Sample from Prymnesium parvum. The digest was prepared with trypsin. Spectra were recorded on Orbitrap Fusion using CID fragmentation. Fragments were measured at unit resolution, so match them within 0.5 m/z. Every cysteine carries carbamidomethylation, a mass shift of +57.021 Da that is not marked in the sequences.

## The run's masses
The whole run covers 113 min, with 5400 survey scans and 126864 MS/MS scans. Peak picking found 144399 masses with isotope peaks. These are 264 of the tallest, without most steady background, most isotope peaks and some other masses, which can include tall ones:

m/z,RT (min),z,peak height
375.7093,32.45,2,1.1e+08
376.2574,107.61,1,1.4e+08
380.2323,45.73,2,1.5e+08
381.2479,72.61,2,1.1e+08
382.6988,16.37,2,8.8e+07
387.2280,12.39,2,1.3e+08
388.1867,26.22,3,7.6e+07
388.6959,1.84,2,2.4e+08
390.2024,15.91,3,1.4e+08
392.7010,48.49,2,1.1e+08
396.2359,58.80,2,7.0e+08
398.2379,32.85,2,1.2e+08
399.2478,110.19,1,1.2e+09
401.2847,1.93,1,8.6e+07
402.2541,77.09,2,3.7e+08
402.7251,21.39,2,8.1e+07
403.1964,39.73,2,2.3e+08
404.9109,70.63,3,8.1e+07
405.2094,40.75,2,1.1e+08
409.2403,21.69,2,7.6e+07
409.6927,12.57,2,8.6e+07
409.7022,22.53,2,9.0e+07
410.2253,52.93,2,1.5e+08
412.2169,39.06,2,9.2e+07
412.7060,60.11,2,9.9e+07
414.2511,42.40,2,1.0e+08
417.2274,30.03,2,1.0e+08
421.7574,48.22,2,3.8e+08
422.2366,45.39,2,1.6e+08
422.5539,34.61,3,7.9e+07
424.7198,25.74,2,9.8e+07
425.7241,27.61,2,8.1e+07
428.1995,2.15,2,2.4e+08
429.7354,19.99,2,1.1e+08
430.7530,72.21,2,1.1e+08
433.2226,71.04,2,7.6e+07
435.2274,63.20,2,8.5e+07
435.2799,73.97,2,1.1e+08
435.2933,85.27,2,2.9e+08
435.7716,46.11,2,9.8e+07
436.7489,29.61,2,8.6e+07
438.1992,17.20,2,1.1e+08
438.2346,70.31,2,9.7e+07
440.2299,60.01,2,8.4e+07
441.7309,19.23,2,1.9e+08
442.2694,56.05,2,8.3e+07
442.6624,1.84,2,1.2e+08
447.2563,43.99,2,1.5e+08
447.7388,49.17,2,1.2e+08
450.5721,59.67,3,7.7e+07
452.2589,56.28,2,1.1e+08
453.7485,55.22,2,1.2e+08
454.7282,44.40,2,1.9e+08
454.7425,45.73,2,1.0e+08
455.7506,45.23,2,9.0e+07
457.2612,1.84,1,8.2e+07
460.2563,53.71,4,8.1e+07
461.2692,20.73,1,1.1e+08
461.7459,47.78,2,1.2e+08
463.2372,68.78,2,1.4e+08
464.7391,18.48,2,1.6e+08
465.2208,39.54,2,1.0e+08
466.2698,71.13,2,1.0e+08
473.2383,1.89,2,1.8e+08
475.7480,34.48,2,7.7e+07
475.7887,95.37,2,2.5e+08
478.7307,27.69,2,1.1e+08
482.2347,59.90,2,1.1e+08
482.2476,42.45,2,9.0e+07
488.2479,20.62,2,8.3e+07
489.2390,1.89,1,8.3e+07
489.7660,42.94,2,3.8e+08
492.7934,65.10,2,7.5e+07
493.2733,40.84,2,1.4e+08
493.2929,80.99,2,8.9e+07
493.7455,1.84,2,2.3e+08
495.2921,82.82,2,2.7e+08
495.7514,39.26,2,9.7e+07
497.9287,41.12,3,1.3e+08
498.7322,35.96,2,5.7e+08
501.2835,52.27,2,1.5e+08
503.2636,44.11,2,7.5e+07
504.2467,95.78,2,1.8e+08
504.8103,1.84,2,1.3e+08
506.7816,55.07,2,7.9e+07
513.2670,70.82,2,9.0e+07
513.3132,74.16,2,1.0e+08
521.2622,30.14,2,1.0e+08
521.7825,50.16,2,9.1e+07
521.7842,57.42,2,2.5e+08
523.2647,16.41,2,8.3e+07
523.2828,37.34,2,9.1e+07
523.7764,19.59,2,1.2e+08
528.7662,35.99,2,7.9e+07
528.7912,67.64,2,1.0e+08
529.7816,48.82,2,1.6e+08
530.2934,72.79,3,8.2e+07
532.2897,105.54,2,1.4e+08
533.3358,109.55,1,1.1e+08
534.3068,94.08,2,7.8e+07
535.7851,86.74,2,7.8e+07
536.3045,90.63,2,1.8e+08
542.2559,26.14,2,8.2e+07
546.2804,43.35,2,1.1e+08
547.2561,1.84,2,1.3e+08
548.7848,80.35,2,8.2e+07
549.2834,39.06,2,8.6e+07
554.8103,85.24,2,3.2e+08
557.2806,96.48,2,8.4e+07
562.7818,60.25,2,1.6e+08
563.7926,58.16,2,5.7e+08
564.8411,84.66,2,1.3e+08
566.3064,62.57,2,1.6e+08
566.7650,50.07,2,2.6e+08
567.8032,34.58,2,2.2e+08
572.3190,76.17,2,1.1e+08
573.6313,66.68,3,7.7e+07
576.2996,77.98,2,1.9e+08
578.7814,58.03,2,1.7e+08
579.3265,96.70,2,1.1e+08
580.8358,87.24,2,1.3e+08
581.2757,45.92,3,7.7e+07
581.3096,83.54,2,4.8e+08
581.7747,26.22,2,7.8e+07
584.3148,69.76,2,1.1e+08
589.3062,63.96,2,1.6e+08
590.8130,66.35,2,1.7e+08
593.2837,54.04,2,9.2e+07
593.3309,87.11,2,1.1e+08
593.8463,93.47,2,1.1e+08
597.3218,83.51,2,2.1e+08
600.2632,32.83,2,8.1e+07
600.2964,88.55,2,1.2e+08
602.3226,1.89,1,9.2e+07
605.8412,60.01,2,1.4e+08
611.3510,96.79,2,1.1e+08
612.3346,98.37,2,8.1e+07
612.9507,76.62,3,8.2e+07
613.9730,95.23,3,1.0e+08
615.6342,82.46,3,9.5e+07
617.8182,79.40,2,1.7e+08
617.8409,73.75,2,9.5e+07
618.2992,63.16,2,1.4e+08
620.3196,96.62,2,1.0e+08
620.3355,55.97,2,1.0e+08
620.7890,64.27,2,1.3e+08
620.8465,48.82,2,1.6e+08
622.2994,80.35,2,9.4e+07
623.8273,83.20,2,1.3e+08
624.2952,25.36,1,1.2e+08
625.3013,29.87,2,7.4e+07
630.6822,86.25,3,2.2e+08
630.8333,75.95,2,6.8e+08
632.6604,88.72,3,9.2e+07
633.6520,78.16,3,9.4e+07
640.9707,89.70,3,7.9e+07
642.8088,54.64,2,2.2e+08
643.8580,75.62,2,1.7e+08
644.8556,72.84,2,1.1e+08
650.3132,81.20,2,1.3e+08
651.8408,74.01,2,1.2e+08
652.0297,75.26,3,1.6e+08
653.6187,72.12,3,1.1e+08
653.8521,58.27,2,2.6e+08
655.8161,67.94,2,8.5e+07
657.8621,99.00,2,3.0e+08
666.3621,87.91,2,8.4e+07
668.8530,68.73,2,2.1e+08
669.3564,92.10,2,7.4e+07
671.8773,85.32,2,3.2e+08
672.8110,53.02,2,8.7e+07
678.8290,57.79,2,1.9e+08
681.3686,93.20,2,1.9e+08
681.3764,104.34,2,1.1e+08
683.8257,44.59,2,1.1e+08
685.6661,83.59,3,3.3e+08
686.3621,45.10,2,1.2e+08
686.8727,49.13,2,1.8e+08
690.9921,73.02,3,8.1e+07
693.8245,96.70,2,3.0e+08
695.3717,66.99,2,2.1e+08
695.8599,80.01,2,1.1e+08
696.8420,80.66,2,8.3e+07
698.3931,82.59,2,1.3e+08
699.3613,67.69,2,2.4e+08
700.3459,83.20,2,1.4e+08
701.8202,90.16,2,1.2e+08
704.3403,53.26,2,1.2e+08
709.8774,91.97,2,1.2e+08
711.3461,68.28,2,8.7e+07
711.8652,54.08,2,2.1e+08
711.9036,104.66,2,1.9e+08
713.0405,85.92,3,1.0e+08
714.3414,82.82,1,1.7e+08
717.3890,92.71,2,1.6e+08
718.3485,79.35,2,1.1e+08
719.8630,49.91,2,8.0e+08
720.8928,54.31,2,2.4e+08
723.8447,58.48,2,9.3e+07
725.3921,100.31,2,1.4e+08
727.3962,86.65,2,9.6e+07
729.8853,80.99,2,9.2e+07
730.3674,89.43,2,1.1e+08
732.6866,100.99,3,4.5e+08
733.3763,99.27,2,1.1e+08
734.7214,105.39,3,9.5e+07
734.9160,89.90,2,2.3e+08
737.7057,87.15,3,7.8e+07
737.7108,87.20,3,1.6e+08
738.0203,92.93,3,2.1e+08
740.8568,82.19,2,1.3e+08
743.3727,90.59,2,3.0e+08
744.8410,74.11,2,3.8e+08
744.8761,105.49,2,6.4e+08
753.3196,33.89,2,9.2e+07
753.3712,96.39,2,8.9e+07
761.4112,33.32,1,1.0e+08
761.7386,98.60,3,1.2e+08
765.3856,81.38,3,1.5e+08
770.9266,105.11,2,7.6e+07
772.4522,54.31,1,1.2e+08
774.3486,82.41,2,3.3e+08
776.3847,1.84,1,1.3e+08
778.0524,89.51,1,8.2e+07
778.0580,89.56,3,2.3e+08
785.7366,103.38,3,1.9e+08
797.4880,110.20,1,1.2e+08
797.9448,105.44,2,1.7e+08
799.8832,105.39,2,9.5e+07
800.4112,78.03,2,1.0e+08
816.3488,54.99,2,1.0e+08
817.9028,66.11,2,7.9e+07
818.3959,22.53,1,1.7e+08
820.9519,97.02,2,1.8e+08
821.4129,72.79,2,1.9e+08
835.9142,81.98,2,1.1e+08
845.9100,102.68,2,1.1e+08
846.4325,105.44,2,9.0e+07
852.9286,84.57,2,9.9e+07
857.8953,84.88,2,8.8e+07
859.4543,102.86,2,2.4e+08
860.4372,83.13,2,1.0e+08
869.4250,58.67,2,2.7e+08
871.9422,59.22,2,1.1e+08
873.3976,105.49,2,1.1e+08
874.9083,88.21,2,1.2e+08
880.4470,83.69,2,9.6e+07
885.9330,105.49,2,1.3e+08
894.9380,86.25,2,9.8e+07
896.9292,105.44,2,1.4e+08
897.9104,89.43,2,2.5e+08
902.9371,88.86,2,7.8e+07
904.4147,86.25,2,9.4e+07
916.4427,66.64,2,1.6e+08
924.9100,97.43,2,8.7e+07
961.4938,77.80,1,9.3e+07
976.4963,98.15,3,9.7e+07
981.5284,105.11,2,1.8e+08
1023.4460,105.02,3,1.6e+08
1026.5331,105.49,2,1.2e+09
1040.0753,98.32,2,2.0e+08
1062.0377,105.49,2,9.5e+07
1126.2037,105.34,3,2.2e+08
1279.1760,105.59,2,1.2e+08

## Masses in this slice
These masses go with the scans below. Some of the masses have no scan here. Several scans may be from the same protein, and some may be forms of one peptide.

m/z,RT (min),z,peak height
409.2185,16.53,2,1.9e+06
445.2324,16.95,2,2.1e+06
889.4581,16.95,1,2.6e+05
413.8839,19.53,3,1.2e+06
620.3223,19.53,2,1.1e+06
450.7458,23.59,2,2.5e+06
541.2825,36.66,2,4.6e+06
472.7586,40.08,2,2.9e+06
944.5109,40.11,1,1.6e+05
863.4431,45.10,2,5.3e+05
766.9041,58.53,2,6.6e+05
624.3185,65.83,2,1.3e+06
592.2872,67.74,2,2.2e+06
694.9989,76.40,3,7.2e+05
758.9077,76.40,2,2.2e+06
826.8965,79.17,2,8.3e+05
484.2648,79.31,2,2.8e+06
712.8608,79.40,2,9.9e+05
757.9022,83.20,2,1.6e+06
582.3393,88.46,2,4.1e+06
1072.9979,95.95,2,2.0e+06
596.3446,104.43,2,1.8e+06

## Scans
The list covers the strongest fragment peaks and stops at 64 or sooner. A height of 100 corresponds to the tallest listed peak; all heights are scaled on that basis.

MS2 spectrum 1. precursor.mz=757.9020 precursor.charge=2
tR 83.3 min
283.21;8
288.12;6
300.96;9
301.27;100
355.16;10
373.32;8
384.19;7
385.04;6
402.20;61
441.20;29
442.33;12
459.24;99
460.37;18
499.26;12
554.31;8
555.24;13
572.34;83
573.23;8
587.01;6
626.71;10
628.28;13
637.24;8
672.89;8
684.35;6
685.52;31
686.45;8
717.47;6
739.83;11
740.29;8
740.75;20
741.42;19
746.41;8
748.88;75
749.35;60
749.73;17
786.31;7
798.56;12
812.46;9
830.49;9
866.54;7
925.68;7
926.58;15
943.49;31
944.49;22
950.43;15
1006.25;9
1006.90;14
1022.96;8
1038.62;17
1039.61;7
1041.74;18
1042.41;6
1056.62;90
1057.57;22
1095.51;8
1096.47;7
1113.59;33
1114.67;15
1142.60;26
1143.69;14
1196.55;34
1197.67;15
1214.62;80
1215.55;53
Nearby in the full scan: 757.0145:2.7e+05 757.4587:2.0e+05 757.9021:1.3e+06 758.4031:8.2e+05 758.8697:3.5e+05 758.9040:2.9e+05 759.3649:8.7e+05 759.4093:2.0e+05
Ion assignments: 301.27: y3 +PGK, 402.20: y4 +T, 459.24: y5 +G, 572.34: y6 +I, 685.52: y7 +I, 798.56: y8 +I, 926.58: y9 +Q, 1041.74: y10 +D, 1142.60: y11 +T, 373.32: b4, 717.47: b7 +TDQ, 830.49: b8 +I, 943.49: b9 +I, 1056.62: b10 +I, 1113.59: b11 +G, 1214.62: b12 +T, 283.21: y3-H2O, 384.19: y4-H2O, 441.20: y5-H2O, 554.31: y6-H2O, 555.24: y6-NH3, 355.16: b4-H2O, 812.46: b8-H2O, 1038.62: b10-H2O, 1095.51: b11-H2O, 1196.55: b12-H2O, 748.88: p-H2O++, 442.33: y5-H2O isotope, 460.37: y5 isotope, 573.23: y6 isotope, 686.45: y7 isotope, 944.49: b9 isotope, 1057.57: b10 isotope, 1114.67: b11 isotope, 1143.69: y11 isotope, 1197.67: b12-H2O isotope, 1215.55: b12 isotope
Assignment: GDSITDQIIIGTPGK
ID confidence: confident, 99%

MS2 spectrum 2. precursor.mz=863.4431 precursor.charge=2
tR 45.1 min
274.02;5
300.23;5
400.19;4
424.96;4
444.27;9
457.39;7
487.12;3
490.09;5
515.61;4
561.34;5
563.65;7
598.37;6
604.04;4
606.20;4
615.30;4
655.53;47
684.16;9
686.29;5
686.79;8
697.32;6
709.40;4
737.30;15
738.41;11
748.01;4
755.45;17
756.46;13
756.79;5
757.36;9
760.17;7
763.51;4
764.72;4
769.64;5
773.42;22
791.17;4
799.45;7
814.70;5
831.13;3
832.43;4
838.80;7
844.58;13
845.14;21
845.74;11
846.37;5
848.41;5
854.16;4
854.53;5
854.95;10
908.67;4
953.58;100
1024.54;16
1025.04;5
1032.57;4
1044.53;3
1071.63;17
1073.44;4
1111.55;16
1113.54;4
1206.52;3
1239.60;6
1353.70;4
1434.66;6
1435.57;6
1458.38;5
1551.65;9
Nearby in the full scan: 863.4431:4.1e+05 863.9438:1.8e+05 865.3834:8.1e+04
Ion assignments: 274.02: y2 +VR, 444.27: y4 +AV, 655.53: y6 +PN, 953.58: y9 +PSN, 1024.54: y10 +A, 1111.55: y11 +S, 1239.60: y12 +Q, 400.19: b4, 487.12: b5 +S, 615.30: b6 +Q, 773.42: b8 +SA, 1071.63: b11 +PSN, 1353.70: b14 +PNA, 1551.65: b16 +VV, 598.37: b6-NH3, 684.16: b7-H2O, 755.45: b8-H2O, 1434.66: b15-H2O, 1435.57: b15-NH3, 854.53: p-H2O++
Assignment: TLANSQSAPSNPNAVVR
ID confidence: confident, 99%

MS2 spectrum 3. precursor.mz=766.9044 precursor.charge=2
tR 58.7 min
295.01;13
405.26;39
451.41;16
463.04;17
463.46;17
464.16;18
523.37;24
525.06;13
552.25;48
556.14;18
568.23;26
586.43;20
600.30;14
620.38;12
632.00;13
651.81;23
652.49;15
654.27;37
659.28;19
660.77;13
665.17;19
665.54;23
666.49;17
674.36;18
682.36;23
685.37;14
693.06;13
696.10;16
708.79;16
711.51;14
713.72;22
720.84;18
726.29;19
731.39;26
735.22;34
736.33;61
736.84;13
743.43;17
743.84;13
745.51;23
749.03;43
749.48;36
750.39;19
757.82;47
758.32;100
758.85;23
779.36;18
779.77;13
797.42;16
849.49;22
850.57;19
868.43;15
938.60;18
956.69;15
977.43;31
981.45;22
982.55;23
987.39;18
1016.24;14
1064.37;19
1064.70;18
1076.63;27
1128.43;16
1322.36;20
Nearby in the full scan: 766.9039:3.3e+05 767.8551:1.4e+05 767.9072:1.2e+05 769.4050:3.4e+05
Ion assignments: 405.26: y3 +TER, 552.25: y4 +M(ox), 665.54: y5 +L, 736.33: y6 +A, 849.49: y7 +I, 977.43: y8 +Q, 1064.37: y9 +S, 556.14: b5, 797.42: b7 +QI, 868.43: b8 +A, 981.45: b9 +L, 1128.43: b10 +M(ox), 451.41: b4-H2O, 779.36: b7-H2O, 758.32: p-H2O++
Assignment: VLQQSQIALM(ox)TER
ID confidence: confident, 99%

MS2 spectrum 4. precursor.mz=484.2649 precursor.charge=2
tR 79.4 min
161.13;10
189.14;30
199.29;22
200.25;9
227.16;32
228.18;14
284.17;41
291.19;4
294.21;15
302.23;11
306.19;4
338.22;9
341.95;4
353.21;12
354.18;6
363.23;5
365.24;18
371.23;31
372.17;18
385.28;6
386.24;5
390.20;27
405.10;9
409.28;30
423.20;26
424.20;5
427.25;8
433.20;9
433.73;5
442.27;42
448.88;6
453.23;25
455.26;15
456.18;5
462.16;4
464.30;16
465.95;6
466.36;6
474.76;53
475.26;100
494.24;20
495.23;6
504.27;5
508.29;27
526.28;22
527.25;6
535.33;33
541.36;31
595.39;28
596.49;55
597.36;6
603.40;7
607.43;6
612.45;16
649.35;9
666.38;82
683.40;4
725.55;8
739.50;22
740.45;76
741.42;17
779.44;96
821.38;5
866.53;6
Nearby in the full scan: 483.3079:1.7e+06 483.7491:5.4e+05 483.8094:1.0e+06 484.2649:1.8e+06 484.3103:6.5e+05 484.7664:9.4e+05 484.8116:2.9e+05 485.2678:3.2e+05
Ion assignments: 294.21: y2 +FK, 365.24: y3 +A, 464.30: y4 +V, 535.33: y5 +A, 666.38: y6 +M, 779.44: y7 +I, 390.20: y7++, 866.53: y8 +S, 433.73: y8++, 189.14: b2 +TS, 302.23: b3 +I, 433.20: b4 +M, 504.27: b5 +A, 603.40: b6 +V, 821.38: b8 +AF, 649.35: y6-NH3, 284.17: b3-H2O, 161.13: a2, 475.26: p-H2O++
Assignment: TSIMAVAFK
ID confidence: confident, 99%

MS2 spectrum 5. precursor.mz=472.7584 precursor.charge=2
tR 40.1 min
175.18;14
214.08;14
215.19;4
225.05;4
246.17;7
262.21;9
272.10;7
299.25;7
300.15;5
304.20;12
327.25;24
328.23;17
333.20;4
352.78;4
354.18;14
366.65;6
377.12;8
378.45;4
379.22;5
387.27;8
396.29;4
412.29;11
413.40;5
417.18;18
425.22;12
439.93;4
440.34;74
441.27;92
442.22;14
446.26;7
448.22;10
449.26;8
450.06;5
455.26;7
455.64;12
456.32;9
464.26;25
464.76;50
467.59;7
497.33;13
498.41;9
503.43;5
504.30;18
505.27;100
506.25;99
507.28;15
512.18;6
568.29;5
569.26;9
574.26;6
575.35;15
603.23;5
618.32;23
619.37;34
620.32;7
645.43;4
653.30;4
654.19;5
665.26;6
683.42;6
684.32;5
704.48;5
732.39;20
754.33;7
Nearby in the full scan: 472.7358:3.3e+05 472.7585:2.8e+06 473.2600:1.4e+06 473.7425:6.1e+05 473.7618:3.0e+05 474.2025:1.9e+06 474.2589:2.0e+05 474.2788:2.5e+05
Ion assignments: 175.18: y1 +R, 262.21: y2 +S, 377.12: y3 +D, 448.22: y4 +A, 505.27: y5 +G, 618.32: y6 +L, 214.08: b3 +GGV, 327.25: b4 +I, 440.34: b5 +L, 497.33: b6 +G, 568.29: b7 +A, 683.42: b8 +D, 299.25: a4, 412.29: a5
Assignment: GGVILGADSR
ID confidence: confident, 99%

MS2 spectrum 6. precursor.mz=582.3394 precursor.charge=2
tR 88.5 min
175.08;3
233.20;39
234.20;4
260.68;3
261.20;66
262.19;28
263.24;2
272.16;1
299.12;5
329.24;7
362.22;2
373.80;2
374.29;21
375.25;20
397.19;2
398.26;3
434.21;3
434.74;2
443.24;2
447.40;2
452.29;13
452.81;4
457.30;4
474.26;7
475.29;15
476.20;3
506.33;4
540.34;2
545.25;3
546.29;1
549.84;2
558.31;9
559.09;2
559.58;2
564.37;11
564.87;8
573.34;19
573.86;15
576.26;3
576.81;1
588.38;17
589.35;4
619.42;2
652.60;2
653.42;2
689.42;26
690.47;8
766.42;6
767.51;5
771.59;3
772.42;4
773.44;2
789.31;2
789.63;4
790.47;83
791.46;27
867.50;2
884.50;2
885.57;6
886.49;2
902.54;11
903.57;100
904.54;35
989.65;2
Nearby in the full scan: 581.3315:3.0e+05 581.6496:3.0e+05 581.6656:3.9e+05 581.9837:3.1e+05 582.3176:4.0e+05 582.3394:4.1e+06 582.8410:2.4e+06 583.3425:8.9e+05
Ion assignments: 175.08: y1 +R, 262.19: y2 +S, 375.25: y3 +L, 474.26: y4 +V, 588.38: y5 +N, 689.42: y6 +T, 790.47: y7 +T, 903.57: y8 +I, 452.29: y8++, 261.20: b2 +FL, 374.29: b3 +I, 475.29: b4 +T, 576.26: b5 +T, 902.54: b8 +NVL, 558.31: b5-H2O, 771.59: b7-H2O, 884.50: b8-H2O, 233.20: a2, 573.34: p-H2O++, 476.20: b4 isotope, 589.35: y5 isotope, 791.46: y7 isotope, 904.54: y8 isotope
Assignment: FLITTNVLSR
ID confidence: confident, 99%

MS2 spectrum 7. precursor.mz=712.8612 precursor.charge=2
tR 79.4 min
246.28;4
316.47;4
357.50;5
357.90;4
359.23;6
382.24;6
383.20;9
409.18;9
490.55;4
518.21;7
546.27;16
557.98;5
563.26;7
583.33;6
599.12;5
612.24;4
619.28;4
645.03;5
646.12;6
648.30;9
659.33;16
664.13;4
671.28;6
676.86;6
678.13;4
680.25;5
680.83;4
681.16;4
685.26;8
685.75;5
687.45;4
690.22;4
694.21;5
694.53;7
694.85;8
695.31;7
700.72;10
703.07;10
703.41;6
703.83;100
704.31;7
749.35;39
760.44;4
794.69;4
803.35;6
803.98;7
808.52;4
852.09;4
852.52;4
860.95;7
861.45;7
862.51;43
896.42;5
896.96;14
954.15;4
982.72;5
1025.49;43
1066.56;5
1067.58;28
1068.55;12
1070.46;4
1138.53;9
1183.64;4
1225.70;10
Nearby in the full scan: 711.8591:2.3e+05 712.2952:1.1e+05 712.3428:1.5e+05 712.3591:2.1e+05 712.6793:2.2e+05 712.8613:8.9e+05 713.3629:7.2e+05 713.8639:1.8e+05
Ion assignments: 246.28: y2 +AR, 359.23: y3 +L, 648.30: y5 +CE, 749.35: y6 +T, 862.51: y7 +I, 1025.49: y8 +Y, 1138.53: y9 +I, 1225.70: y10 +S, 563.26: b5, 1066.56: b9, 382.24: b4-H2O, 383.20: b4-NH3, 546.27: b5-NH3, 659.33: b6-NH3, 760.44: b7-NH3, 703.83: p-H2O++
Assignment: QASIYITCELAR
ID confidence: confident, 99%

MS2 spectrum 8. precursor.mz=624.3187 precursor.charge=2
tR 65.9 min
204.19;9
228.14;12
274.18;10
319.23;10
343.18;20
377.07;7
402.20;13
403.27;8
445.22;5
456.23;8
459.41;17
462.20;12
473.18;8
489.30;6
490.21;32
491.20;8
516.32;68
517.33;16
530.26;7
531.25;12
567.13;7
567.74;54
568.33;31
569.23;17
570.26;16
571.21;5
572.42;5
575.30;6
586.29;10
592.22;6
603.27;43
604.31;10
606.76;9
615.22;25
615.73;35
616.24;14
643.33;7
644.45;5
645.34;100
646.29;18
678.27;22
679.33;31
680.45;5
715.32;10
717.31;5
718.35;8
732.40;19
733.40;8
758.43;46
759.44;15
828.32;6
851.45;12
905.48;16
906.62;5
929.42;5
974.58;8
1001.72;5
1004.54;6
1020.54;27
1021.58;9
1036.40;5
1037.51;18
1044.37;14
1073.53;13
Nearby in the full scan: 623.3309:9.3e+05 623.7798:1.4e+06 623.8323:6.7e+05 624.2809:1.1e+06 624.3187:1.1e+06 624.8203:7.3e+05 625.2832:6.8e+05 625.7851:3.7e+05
Ion assignments: 274.18: y2 +VR, 402.20: y3 +Q, 459.41: y4 +G, 516.32: y5 +G, 645.34: y6 +E, 758.43: y7 +I, 905.48: y8 +F, 1020.54: y9 +D, 567.74: y10++ +N, 228.14: b2 +LN, 343.18: b3 +D, 490.21: b4 +F, 603.27: b5 +I, 732.40: b6 +E, 974.58: b9 +GGQ, 1073.53: b10 +V, 473.18: b4-NH3, 586.29: b5-NH3, 715.32: b6-NH3, 828.32: b8-H2O, 462.20: a4, 575.30: a5, 615.73: p-H2O++, 491.20: b4 isotope, 517.33: y5 isotope, 604.31: b5 isotope, 646.29: y6 isotope, 733.40: b6 isotope, 759.44: y7 isotope, 906.62: y8 isotope, 1021.58: y9 isotope
Assignment: LNDFIEGGQVR
ID confidence: confident, 99%

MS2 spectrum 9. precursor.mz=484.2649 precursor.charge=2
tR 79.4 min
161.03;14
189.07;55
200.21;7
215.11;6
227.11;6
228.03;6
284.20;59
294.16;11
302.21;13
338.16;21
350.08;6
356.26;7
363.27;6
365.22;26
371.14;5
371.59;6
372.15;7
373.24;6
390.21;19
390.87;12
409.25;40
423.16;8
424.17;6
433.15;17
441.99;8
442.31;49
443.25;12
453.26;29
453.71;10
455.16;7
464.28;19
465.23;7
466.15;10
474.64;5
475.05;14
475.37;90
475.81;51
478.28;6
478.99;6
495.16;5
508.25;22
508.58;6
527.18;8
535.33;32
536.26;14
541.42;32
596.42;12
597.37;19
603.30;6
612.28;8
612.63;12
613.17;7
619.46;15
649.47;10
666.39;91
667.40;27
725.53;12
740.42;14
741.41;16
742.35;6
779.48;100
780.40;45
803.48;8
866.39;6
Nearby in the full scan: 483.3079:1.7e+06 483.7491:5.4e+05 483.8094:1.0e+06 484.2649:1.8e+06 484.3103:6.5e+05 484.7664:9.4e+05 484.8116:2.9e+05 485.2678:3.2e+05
The same precursor as scan 4 and at about the same time. Recurring here: that scan's y2, y3, y4, y5, y6, y7, y7++ and y8.
Ion assignments: 294.16: y2 +FK, 365.22: y3 +A, 464.28: y4 +V, 535.33: y5 +A, 666.39: y6 +M, 779.48: y7 +I, 390.21: y7++, 866.39: y8 +S, 189.07: b2 +TS, 302.21: b3 +I, 433.15: b4 +M, 603.30: b6 +AV, 284.20: b3-H2O, 803.48: b8-H2O, 161.03: a2, 475.37: p-H2O++, 465.23: y4 isotope, 536.26: y5 isotope, 667.40: y6 isotope, 780.40: y7 isotope
Assignment: TSIMAVAFK
ID confidence: confident, 99%

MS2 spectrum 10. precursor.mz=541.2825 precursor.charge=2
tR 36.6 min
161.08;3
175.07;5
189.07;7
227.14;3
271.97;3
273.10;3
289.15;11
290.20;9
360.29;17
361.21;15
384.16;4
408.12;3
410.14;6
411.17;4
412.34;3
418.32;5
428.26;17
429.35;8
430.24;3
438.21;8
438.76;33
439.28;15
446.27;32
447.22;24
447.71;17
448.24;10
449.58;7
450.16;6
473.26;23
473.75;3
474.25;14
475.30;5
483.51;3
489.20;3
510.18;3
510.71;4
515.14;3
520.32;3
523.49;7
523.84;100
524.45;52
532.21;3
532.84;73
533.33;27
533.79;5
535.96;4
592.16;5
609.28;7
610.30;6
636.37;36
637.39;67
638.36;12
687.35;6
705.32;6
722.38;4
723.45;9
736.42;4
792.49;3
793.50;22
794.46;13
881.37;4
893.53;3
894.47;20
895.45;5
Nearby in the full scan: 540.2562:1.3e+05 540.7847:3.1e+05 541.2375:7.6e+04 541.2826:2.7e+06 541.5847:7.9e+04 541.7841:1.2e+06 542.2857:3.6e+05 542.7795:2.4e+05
Ion assignments: 175.07: y1 +R, 289.15: y2 +N, 360.29: y3 +A, 473.26: y4 +I, 636.37: y5 +Y, 792.49: y7 +GV, 893.53: y8 +T, 447.71: y8++, 189.07: b2 +TS, 446.27: b5 +TGV, 609.28: b6 +Y, 722.38: b7 +I, 793.50: b8 +A, 428.26: b5-H2O, 161.08: a2, 418.32: a5, 794.46: b8 isotope
Assignment: TSTGVYIANR
ID confidence: confident, 99%

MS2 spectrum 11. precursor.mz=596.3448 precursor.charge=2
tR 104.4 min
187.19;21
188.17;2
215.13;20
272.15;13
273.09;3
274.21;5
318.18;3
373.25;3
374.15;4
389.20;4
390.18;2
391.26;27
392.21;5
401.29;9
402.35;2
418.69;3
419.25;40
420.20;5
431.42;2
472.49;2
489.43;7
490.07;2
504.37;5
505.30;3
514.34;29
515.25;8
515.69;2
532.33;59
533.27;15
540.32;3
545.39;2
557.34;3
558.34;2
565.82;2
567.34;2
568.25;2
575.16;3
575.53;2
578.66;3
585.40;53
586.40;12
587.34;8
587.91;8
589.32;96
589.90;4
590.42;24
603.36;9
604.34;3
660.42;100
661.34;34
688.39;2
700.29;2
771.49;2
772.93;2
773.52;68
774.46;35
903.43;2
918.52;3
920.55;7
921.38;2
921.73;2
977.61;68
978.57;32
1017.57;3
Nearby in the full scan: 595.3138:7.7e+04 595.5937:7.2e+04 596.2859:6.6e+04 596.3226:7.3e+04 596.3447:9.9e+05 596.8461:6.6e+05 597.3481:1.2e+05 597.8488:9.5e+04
Ion assignments: 274.21: y2 +VR, 589.32: y5 +PAF, 660.42: y6 +A, 773.52: y7 +L, 920.55: y8 +F, 977.61: y9 +G, 489.43: y9++, 215.13: b2 +TL, 272.15: b3 +G, 419.25: b4 +F, 532.33: b5 +L, 603.36: b6 +A, 771.49: b8 +PA, 918.52: b9 +F, 1017.57: b10 +V, 401.29: b4-H2O, 514.34: b5-H2O, 585.40: b6-H2O, 187.19: a2, 391.26: a4, 504.37: a5, 402.35: b4-H2O isotope, 420.20: b4 isotope, 515.25: b5-H2O isotope, 533.27: b5 isotope, 586.40: b6-H2O isotope, 604.34: b6 isotope, 661.34: y6 isotope, 774.46: y7 isotope, 921.38: y8 isotope, 978.57: y9 isotope
Assignment: TLGFLAPAFVR
ID confidence: confident, 99%

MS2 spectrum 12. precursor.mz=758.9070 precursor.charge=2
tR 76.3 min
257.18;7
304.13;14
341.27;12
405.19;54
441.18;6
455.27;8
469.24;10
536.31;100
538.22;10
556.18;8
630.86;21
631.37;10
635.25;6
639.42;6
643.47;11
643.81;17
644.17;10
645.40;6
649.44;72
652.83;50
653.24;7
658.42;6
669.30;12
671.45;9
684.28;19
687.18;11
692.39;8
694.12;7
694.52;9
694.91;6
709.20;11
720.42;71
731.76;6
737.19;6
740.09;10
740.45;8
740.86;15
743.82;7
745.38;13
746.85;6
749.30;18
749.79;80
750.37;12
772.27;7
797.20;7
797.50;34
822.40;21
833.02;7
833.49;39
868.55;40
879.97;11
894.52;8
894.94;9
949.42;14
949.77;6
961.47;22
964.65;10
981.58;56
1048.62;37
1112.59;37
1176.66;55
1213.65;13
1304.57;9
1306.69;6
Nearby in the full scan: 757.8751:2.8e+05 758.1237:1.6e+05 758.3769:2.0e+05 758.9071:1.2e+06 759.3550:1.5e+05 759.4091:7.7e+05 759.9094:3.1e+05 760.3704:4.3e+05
Against scan 3, this peptide measures about 15.99 Da lighter. Recurring here: scan 3's b7, b8, b9 and y3. Shifted by that mass: scan 3's b10 to 1112.59, y4 to 536.31, y5 to 649.44, y6 to 720.42, y7 to 833.49.
Ion assignments: 304.13: y2 +ER, 405.19: y3 +T, 536.31: y4 +M, 649.44: y5 +L, 720.42: y6 +A, 833.49: y7 +I, 961.47: y8 +Q, 1048.62: y9 +S, 1176.66: y10 +Q, 1304.57: y11 +Q, 652.83: y11++, 341.27: b3 +VLQ, 469.24: b4 +Q, 684.28: b6 +SQ, 797.50: b7 +I, 868.55: b8 +A, 981.58: b9 +L, 1112.59: b10 +M, 1213.65: b11 +T, 631.37: y5-H2O, 643.81: y11-H2O++, 538.22: b5-H2O, 964.65: b9-NH3, 441.18: a4, 749.79: p-H2O++
Assignment: VLQQSQIALMTER
ID confidence: confident, 99%

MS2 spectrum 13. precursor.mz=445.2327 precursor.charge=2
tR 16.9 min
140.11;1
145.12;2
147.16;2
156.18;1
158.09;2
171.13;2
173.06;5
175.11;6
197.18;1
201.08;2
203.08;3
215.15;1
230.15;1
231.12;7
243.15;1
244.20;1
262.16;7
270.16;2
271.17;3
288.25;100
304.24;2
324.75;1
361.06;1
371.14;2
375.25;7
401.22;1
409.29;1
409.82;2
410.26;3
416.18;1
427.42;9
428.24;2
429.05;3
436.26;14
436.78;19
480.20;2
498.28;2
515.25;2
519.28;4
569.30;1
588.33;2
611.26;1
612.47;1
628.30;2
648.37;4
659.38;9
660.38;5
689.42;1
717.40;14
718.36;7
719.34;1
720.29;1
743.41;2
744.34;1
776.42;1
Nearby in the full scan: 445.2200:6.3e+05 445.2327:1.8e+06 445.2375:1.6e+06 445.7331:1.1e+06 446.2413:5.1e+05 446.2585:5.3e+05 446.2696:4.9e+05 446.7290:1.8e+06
Ion assignments: 262.16: y2 +DK, 375.25: y3 +I, 717.40: y6 +DQV, 409.82: y7++ +T, 173.06: b2 +AT, 288.25: b3 +D, 628.30: b6 +QVI, 270.16: b3-H2O, 498.28: b5-NH3, 145.12: a2, 436.26: p-H2O++, 718.36: y6 isotope
Assignment: ATDQVIDK
ID confidence: confident, 99%

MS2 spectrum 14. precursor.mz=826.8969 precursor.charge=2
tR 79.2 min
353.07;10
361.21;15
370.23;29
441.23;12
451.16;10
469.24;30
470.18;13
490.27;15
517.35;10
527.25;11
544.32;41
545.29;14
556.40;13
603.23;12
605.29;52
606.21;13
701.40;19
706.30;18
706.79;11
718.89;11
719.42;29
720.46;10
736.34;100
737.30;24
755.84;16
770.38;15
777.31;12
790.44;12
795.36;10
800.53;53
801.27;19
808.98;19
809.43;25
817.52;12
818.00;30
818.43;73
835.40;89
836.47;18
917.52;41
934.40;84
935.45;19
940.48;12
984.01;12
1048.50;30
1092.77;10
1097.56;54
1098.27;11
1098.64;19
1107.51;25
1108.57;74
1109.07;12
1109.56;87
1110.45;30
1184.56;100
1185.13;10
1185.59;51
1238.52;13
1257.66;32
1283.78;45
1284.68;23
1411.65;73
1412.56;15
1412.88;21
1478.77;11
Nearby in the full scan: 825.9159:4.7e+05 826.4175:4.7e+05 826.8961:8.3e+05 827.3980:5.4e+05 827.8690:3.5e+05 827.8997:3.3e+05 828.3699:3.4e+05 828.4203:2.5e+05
Ion assignments: 361.21: y3 +ADR, 490.27: y4 +E, 605.29: y5 +D, 736.34: y6 +M, 835.40: y7 +V, 934.40: y8 +V, 1097.56: y9 +Y, 1184.56: y10 +S, 1283.78: y11 +V, 1411.65: y12 +Q, 706.30: y12++, 770.38: y13++ +Q, 370.23: b3 +LQQ, 469.24: b4 +V, 556.40: b5 +S, 719.42: b6 +Y, 917.52: b8 +VV, 1048.50: b9 +M, 1478.77: b13, 701.40: b6-H2O, 800.53: b7-H2O, 441.23: a4, 790.44: a7, 818.00: p-H2O++, 470.18: b4 isotope, 606.21: y5 isotope, 720.46: b6 isotope, 737.30: y6 isotope, 836.47: y7 isotope, 935.45: y8 isotope, 1284.68: y11 isotope, 1412.56: y12 isotope
Assignment: LQQVSYVVMDEADR
ID confidence: confident, 99%

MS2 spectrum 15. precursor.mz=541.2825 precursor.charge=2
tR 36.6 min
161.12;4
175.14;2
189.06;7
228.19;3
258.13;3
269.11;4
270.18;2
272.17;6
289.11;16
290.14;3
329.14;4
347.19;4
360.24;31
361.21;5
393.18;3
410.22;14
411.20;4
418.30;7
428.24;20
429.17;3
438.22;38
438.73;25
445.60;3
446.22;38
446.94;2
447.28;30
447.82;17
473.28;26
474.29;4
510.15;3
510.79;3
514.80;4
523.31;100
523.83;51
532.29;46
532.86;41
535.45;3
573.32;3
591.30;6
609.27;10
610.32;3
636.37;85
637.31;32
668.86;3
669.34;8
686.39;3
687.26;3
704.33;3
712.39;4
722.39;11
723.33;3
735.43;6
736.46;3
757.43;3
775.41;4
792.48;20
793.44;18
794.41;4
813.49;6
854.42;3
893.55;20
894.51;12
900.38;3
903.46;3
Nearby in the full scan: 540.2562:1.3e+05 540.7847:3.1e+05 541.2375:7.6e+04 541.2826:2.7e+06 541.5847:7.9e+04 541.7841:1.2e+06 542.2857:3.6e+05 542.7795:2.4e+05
The same precursor as scan 10 and at about the same time. The peaks in common include scan 10's b8, y1, y2, y3, y4, y5, y7 and y8.
Ion assignments: 175.14: y1 +R, 289.11: y2 +N, 360.24: y3 +A, 473.28: y4 +I, 636.37: y5 +Y, 735.43: y6 +V, 792.48: y7 +G, 893.55: y8 +T, 189.06: b2 +TS, 347.19: b4 +TG, 446.22: b5 +V, 609.27: b6 +Y, 722.39: b7 +I, 793.44: b8 +A, 329.14: b4-H2O, 428.24: b5-H2O, 591.30: b6-H2O, 704.33: b7-H2O, 161.12: a2, 532.29: p-H2O++, 361.21: y3 isotope, 429.17: b5-H2O isotope, 474.29: y4 isotope, 610.32: b6 isotope, 637.31: y5 isotope, 723.33: b7 isotope, 736.46: y6 isotope, 794.41: b8 isotope, 894.51: y8 isotope
Assignment: TSTGVYIANR
ID confidence: confident, 99%

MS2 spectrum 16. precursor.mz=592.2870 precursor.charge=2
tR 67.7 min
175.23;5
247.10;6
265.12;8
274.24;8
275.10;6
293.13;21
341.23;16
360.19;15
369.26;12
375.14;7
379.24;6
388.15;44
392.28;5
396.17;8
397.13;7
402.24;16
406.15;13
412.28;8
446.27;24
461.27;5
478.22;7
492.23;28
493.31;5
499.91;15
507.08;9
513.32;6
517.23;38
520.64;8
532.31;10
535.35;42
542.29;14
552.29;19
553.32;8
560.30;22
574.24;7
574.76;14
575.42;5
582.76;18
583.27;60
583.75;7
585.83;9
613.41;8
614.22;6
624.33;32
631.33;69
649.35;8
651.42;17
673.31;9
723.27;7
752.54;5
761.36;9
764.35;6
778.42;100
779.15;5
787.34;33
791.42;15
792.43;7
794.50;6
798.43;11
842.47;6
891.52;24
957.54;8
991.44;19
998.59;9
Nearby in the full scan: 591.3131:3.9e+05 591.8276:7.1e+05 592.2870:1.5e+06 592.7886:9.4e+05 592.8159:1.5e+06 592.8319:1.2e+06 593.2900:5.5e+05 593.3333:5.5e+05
Ion assignments: 175.23: y1 +R, 274.24: y2 +V, 402.24: y3 +Q, 517.23: y4 +D, 631.33: y5 +N, 778.42: y6 +F, 891.52: y7 +I, 446.27: y7++, 293.13: b2 +EY, 406.15: b3 +I, 553.32: b4 +F, 613.41: y5-H2O, 761.36: y6-NH3, 388.15: b3-H2O, 535.35: b4-H2O, 649.35: b5-H2O, 764.35: b6-H2O, 991.44: b8-H2O, 265.12: a2, 583.27: p-H2O++
Assignment: EYIFNDQVR
ID confidence: confident, 99%

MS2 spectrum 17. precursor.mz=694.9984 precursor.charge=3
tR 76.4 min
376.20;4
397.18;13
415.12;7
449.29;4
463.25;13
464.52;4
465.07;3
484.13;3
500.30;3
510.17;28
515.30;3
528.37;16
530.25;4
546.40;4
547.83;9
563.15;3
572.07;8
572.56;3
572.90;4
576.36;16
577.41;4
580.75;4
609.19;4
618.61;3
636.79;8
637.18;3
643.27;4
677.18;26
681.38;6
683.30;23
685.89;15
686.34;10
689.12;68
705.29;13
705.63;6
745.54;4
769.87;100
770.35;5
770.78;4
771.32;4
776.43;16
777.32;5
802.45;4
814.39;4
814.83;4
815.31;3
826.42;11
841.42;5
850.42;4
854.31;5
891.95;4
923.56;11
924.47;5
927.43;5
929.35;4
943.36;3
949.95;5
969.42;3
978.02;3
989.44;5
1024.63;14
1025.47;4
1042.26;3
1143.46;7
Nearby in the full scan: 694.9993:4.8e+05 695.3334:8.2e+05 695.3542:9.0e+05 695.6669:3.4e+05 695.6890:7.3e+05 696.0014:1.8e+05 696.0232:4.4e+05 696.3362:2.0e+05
Ion assignments: 376.20: y4, 463.25: y5 +S, 576.36: y6 +I, 705.29: y7 +E, 776.43: y8 +A, 923.56: y9 +F, 1024.63: y10 +T, 769.87: y14++, 841.42: y16++ +SG, 891.95: y17++ +T, 978.02: y19++ +GD, 530.25: b10++, 580.75: b11++ +T, 643.27: b7-H2O, 929.35: b9-NH3, 689.12: p-H2O+++, 577.41: y6 isotope, 777.32: y8 isotope, 924.47: y9 isotope, 1025.47: y10 isotope
Assignment: QGDTSGDREITFAEISAASK
ID confidence: confident, 99%

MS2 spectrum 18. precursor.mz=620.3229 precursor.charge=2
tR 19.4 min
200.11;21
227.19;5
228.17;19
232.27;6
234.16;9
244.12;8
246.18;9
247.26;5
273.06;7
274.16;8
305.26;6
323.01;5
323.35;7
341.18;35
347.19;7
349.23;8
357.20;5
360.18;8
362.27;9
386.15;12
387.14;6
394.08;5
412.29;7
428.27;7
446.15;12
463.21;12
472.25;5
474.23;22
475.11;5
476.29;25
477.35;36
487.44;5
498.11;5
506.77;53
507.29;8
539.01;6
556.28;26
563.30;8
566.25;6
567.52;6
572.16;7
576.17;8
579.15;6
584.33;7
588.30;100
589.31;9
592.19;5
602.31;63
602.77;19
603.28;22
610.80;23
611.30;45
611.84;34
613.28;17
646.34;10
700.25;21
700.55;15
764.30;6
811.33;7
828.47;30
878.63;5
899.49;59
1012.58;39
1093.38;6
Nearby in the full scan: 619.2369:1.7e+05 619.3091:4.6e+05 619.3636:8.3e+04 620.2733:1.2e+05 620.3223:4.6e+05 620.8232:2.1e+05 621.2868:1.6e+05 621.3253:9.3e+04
Ion assignments: 305.26: y3 +TGK, 362.27: y4 +G, 476.29: y5 +N, 613.28: y6 +H, 700.25: y7 +S, 828.47: y8 +Q, 899.49: y9 +A, 1012.58: y10 +L, 506.77: y10++, 563.30: y11++ +L, 228.17: b2 +NL, 341.18: b3 +L, 412.29: b4 +A, 764.30: b7 +QSH, 878.63: b8 +N, 811.33: y8-NH3, 323.35: b3-H2O, 200.11: a2, 611.30: p-H2O++
Assignment: NLLAQSHNGTGK
ID confidence: confident, 99%

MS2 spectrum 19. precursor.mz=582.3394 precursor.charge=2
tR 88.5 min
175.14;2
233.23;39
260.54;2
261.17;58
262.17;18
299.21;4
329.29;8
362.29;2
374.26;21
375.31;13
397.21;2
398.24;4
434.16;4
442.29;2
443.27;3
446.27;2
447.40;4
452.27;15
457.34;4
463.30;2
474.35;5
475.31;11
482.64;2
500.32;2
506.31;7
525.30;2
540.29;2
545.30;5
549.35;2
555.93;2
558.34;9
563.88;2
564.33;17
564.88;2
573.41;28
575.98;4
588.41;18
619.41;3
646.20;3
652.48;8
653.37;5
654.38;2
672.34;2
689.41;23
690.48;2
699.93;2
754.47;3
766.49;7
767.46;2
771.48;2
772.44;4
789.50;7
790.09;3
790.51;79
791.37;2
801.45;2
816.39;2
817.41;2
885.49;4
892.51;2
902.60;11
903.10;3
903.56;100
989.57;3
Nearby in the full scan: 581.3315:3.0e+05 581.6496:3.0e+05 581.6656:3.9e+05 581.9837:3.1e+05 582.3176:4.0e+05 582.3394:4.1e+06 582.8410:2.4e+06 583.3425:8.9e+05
Same precursor as scan 6 and at about the same time. Shared peaks include that scan's y2, y3, y4, y5, y6, y7, y8 and y8++.
Ion assignments: 175.14: y1 +R, 262.17: y2 +S, 375.31: y3 +L, 474.35: y4 +V, 588.41: y5 +N, 689.41: y6 +T, 790.51: y7 +T, 903.56: y8 +I, 452.27: y8++, 261.17: b2 +FL, 374.26: b3 +I, 475.31: b4 +T, 789.50: b7 +TNV, 902.60: b8 +L, 989.57: b9 +S, 558.34: b5-H2O, 771.48: b7-H2O, 233.23: a2, 447.40: a4, 573.41: p-H2O++, 791.37: y7 isotope
Assignment: FLITTNVLSR
ID confidence: confident, 99%

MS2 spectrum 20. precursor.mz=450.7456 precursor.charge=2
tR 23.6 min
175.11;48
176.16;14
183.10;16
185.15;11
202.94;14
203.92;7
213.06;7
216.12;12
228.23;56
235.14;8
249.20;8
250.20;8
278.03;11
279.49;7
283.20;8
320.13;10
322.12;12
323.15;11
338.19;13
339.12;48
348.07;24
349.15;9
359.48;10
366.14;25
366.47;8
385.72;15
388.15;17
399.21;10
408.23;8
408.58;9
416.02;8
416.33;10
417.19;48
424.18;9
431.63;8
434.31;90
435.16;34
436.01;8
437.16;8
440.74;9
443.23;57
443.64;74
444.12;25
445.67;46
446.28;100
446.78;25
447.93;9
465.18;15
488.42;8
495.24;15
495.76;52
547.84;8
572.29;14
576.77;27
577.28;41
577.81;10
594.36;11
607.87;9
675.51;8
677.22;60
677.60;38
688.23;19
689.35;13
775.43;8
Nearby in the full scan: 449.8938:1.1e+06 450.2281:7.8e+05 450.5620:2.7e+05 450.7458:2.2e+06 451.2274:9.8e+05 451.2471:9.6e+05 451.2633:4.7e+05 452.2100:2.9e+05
Ion assignments: -
Assignment: no reliable match

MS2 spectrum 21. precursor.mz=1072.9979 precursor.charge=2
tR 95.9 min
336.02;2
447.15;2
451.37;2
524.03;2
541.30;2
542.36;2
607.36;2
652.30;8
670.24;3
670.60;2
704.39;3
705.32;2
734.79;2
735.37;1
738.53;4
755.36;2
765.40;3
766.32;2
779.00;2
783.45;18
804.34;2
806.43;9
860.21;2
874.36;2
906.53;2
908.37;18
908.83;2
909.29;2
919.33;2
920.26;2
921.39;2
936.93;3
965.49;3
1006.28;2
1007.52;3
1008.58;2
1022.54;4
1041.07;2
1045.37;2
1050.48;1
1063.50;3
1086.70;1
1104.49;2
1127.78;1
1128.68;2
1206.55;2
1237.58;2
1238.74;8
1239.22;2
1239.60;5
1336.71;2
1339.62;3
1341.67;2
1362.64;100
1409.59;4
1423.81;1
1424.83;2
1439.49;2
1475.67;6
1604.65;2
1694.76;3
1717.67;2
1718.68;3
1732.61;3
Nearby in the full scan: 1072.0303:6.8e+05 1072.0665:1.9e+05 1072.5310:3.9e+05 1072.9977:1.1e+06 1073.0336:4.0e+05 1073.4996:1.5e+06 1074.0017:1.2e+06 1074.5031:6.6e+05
Ion assignments: 806.43: y6, 921.39: y7 +D, 1022.54: y8 +T, 1362.64: y11 +PQD, 1475.67: y12 +I, 738.53: y12++, 670.24: b6, 783.45: b7 +I, 1339.62: b12, 1694.76: b15 +PEE, 652.30: b6-H2O, 765.40: b7-H2O
Assignment: EGLIQEIPQDTDPEEFER
ID confidence: confident, 99%

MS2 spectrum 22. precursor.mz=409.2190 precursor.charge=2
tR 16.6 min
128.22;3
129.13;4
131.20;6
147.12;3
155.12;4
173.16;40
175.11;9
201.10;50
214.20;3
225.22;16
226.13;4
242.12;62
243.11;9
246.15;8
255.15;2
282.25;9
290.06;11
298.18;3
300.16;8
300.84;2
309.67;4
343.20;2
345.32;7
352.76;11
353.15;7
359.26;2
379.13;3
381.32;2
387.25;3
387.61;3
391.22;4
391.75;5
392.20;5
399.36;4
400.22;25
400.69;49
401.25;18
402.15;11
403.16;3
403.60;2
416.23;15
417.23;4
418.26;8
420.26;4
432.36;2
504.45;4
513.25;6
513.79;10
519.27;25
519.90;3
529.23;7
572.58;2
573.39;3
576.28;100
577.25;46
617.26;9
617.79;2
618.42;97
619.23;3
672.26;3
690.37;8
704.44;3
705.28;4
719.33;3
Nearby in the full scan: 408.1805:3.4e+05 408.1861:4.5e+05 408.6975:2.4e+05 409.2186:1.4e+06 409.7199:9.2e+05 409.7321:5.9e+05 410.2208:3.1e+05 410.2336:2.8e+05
Ion assignments: 175.11: y1 +R, 246.15: y2 +A, 345.32: y3 +V, 416.23: y4 +A, 576.28: y5 +C, 352.76: y6++ +Q, 242.12: b2 +IQ, 402.15: b3 +C, 225.22: b2-NH3, 214.20: a2, 400.69: p-H2O++, 403.16: b3 isotope, 417.23: y4 isotope, 577.25: y5 isotope
Assignment: IQCAVAR
ID confidence: confident, 99%

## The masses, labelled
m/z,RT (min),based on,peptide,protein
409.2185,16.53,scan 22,IQCAVAR,PCI domain-containing protein (A0AB34JKR1)
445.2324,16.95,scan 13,ATDQVIDK,RNA helicase (A0AB34JFY1)
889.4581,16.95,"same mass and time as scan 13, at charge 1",ATDQVIDK,RNA helicase (A0AB34JFY1)
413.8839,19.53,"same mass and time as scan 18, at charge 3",NLLAQSHNGTGK,RNA helicase (A0AB34JFY1)
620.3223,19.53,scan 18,NLLAQSHNGTGK,RNA helicase (A0AB34JFY1)
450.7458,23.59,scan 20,no label,-
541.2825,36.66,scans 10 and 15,TSTGVYIANR,Proteasome subunit beta (A0AB34JTU4)
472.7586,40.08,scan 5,GGVILGADSR,Proteasome subunit beta (A0AB34JTU4)
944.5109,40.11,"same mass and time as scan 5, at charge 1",GGVILGADSR,Proteasome subunit beta (A0AB34JTU4)
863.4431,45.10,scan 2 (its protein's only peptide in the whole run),TLANSQSAPSNPNAVVR,SSD domain-containing protein (A0AB34JL20) (rests on one peptide)
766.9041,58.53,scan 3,VLQQSQIALM(ox)TER,PCI domain-containing protein (A0AB34JKR1)
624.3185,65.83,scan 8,LNDFIEGGQVR,RNA helicase (A0AB34IXT6)
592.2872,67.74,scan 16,EYIFNDQVR,RNA helicase (A0AB34JFY1)
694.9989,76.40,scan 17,QGDTSGDREITFAEISAASK,PCI domain-containing protein (A0AB34JKR1)
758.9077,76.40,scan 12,VLQQSQIALMTER,PCI domain-containing protein (A0AB34JKR1)
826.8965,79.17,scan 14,LQQVSYVVMDEADR,RNA helicase (A0AB34IXT6)
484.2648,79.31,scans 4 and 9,TSIMAVAFK,Proteasome subunit beta (A0AB34JTU4)
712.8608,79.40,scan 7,QASIYITCELAR,PCI domain-containing protein (A0AB34JKR1)
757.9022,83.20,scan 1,GDSITDQIIIGTPGK,RNA helicase (A0AB34JFY1)
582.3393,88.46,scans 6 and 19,FLITTNVLSR,RNA helicase (A0AB34JFY1)
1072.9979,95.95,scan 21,EGLIQEIPQDTDPEEFER,RNA helicase (A0AB34JFY1)
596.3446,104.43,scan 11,TLGFLAPAFVR,RNA helicase (A0AB34IXT6)

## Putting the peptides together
- Scans 1, 6, 13, 16, 18, 19 and 21: 6 peptides of RNA helicase (AB1Y20_022348, A0AB34JFY1). These scans cover residues 47-54, 108-119, 183-197, 280-288, 366-375 and 442-459 of its 463 residues.
- Scans 3, 7, 12, 17 and 22: 4 peptides of PCI domain-containing protein (AB1Y20_021161, A0AB34JKR1). These scans cover residues 83-89, 114-125, 295-314 and 353-365 of its 388 residues.
- Scans 4, 5, 9, 10 and 15: 3 peptides of Proteasome subunit beta (AB1Y20_019034, A0AB34JTU4). These scans cover residues 55-83 of its 253 residues.
- Scans 8, 11 and 14: 3 peptides of RNA helicase (AB1Y20_004326, A0AB34IXT6). These scans cover residues 129-139 and 211-235 of its 509 residues.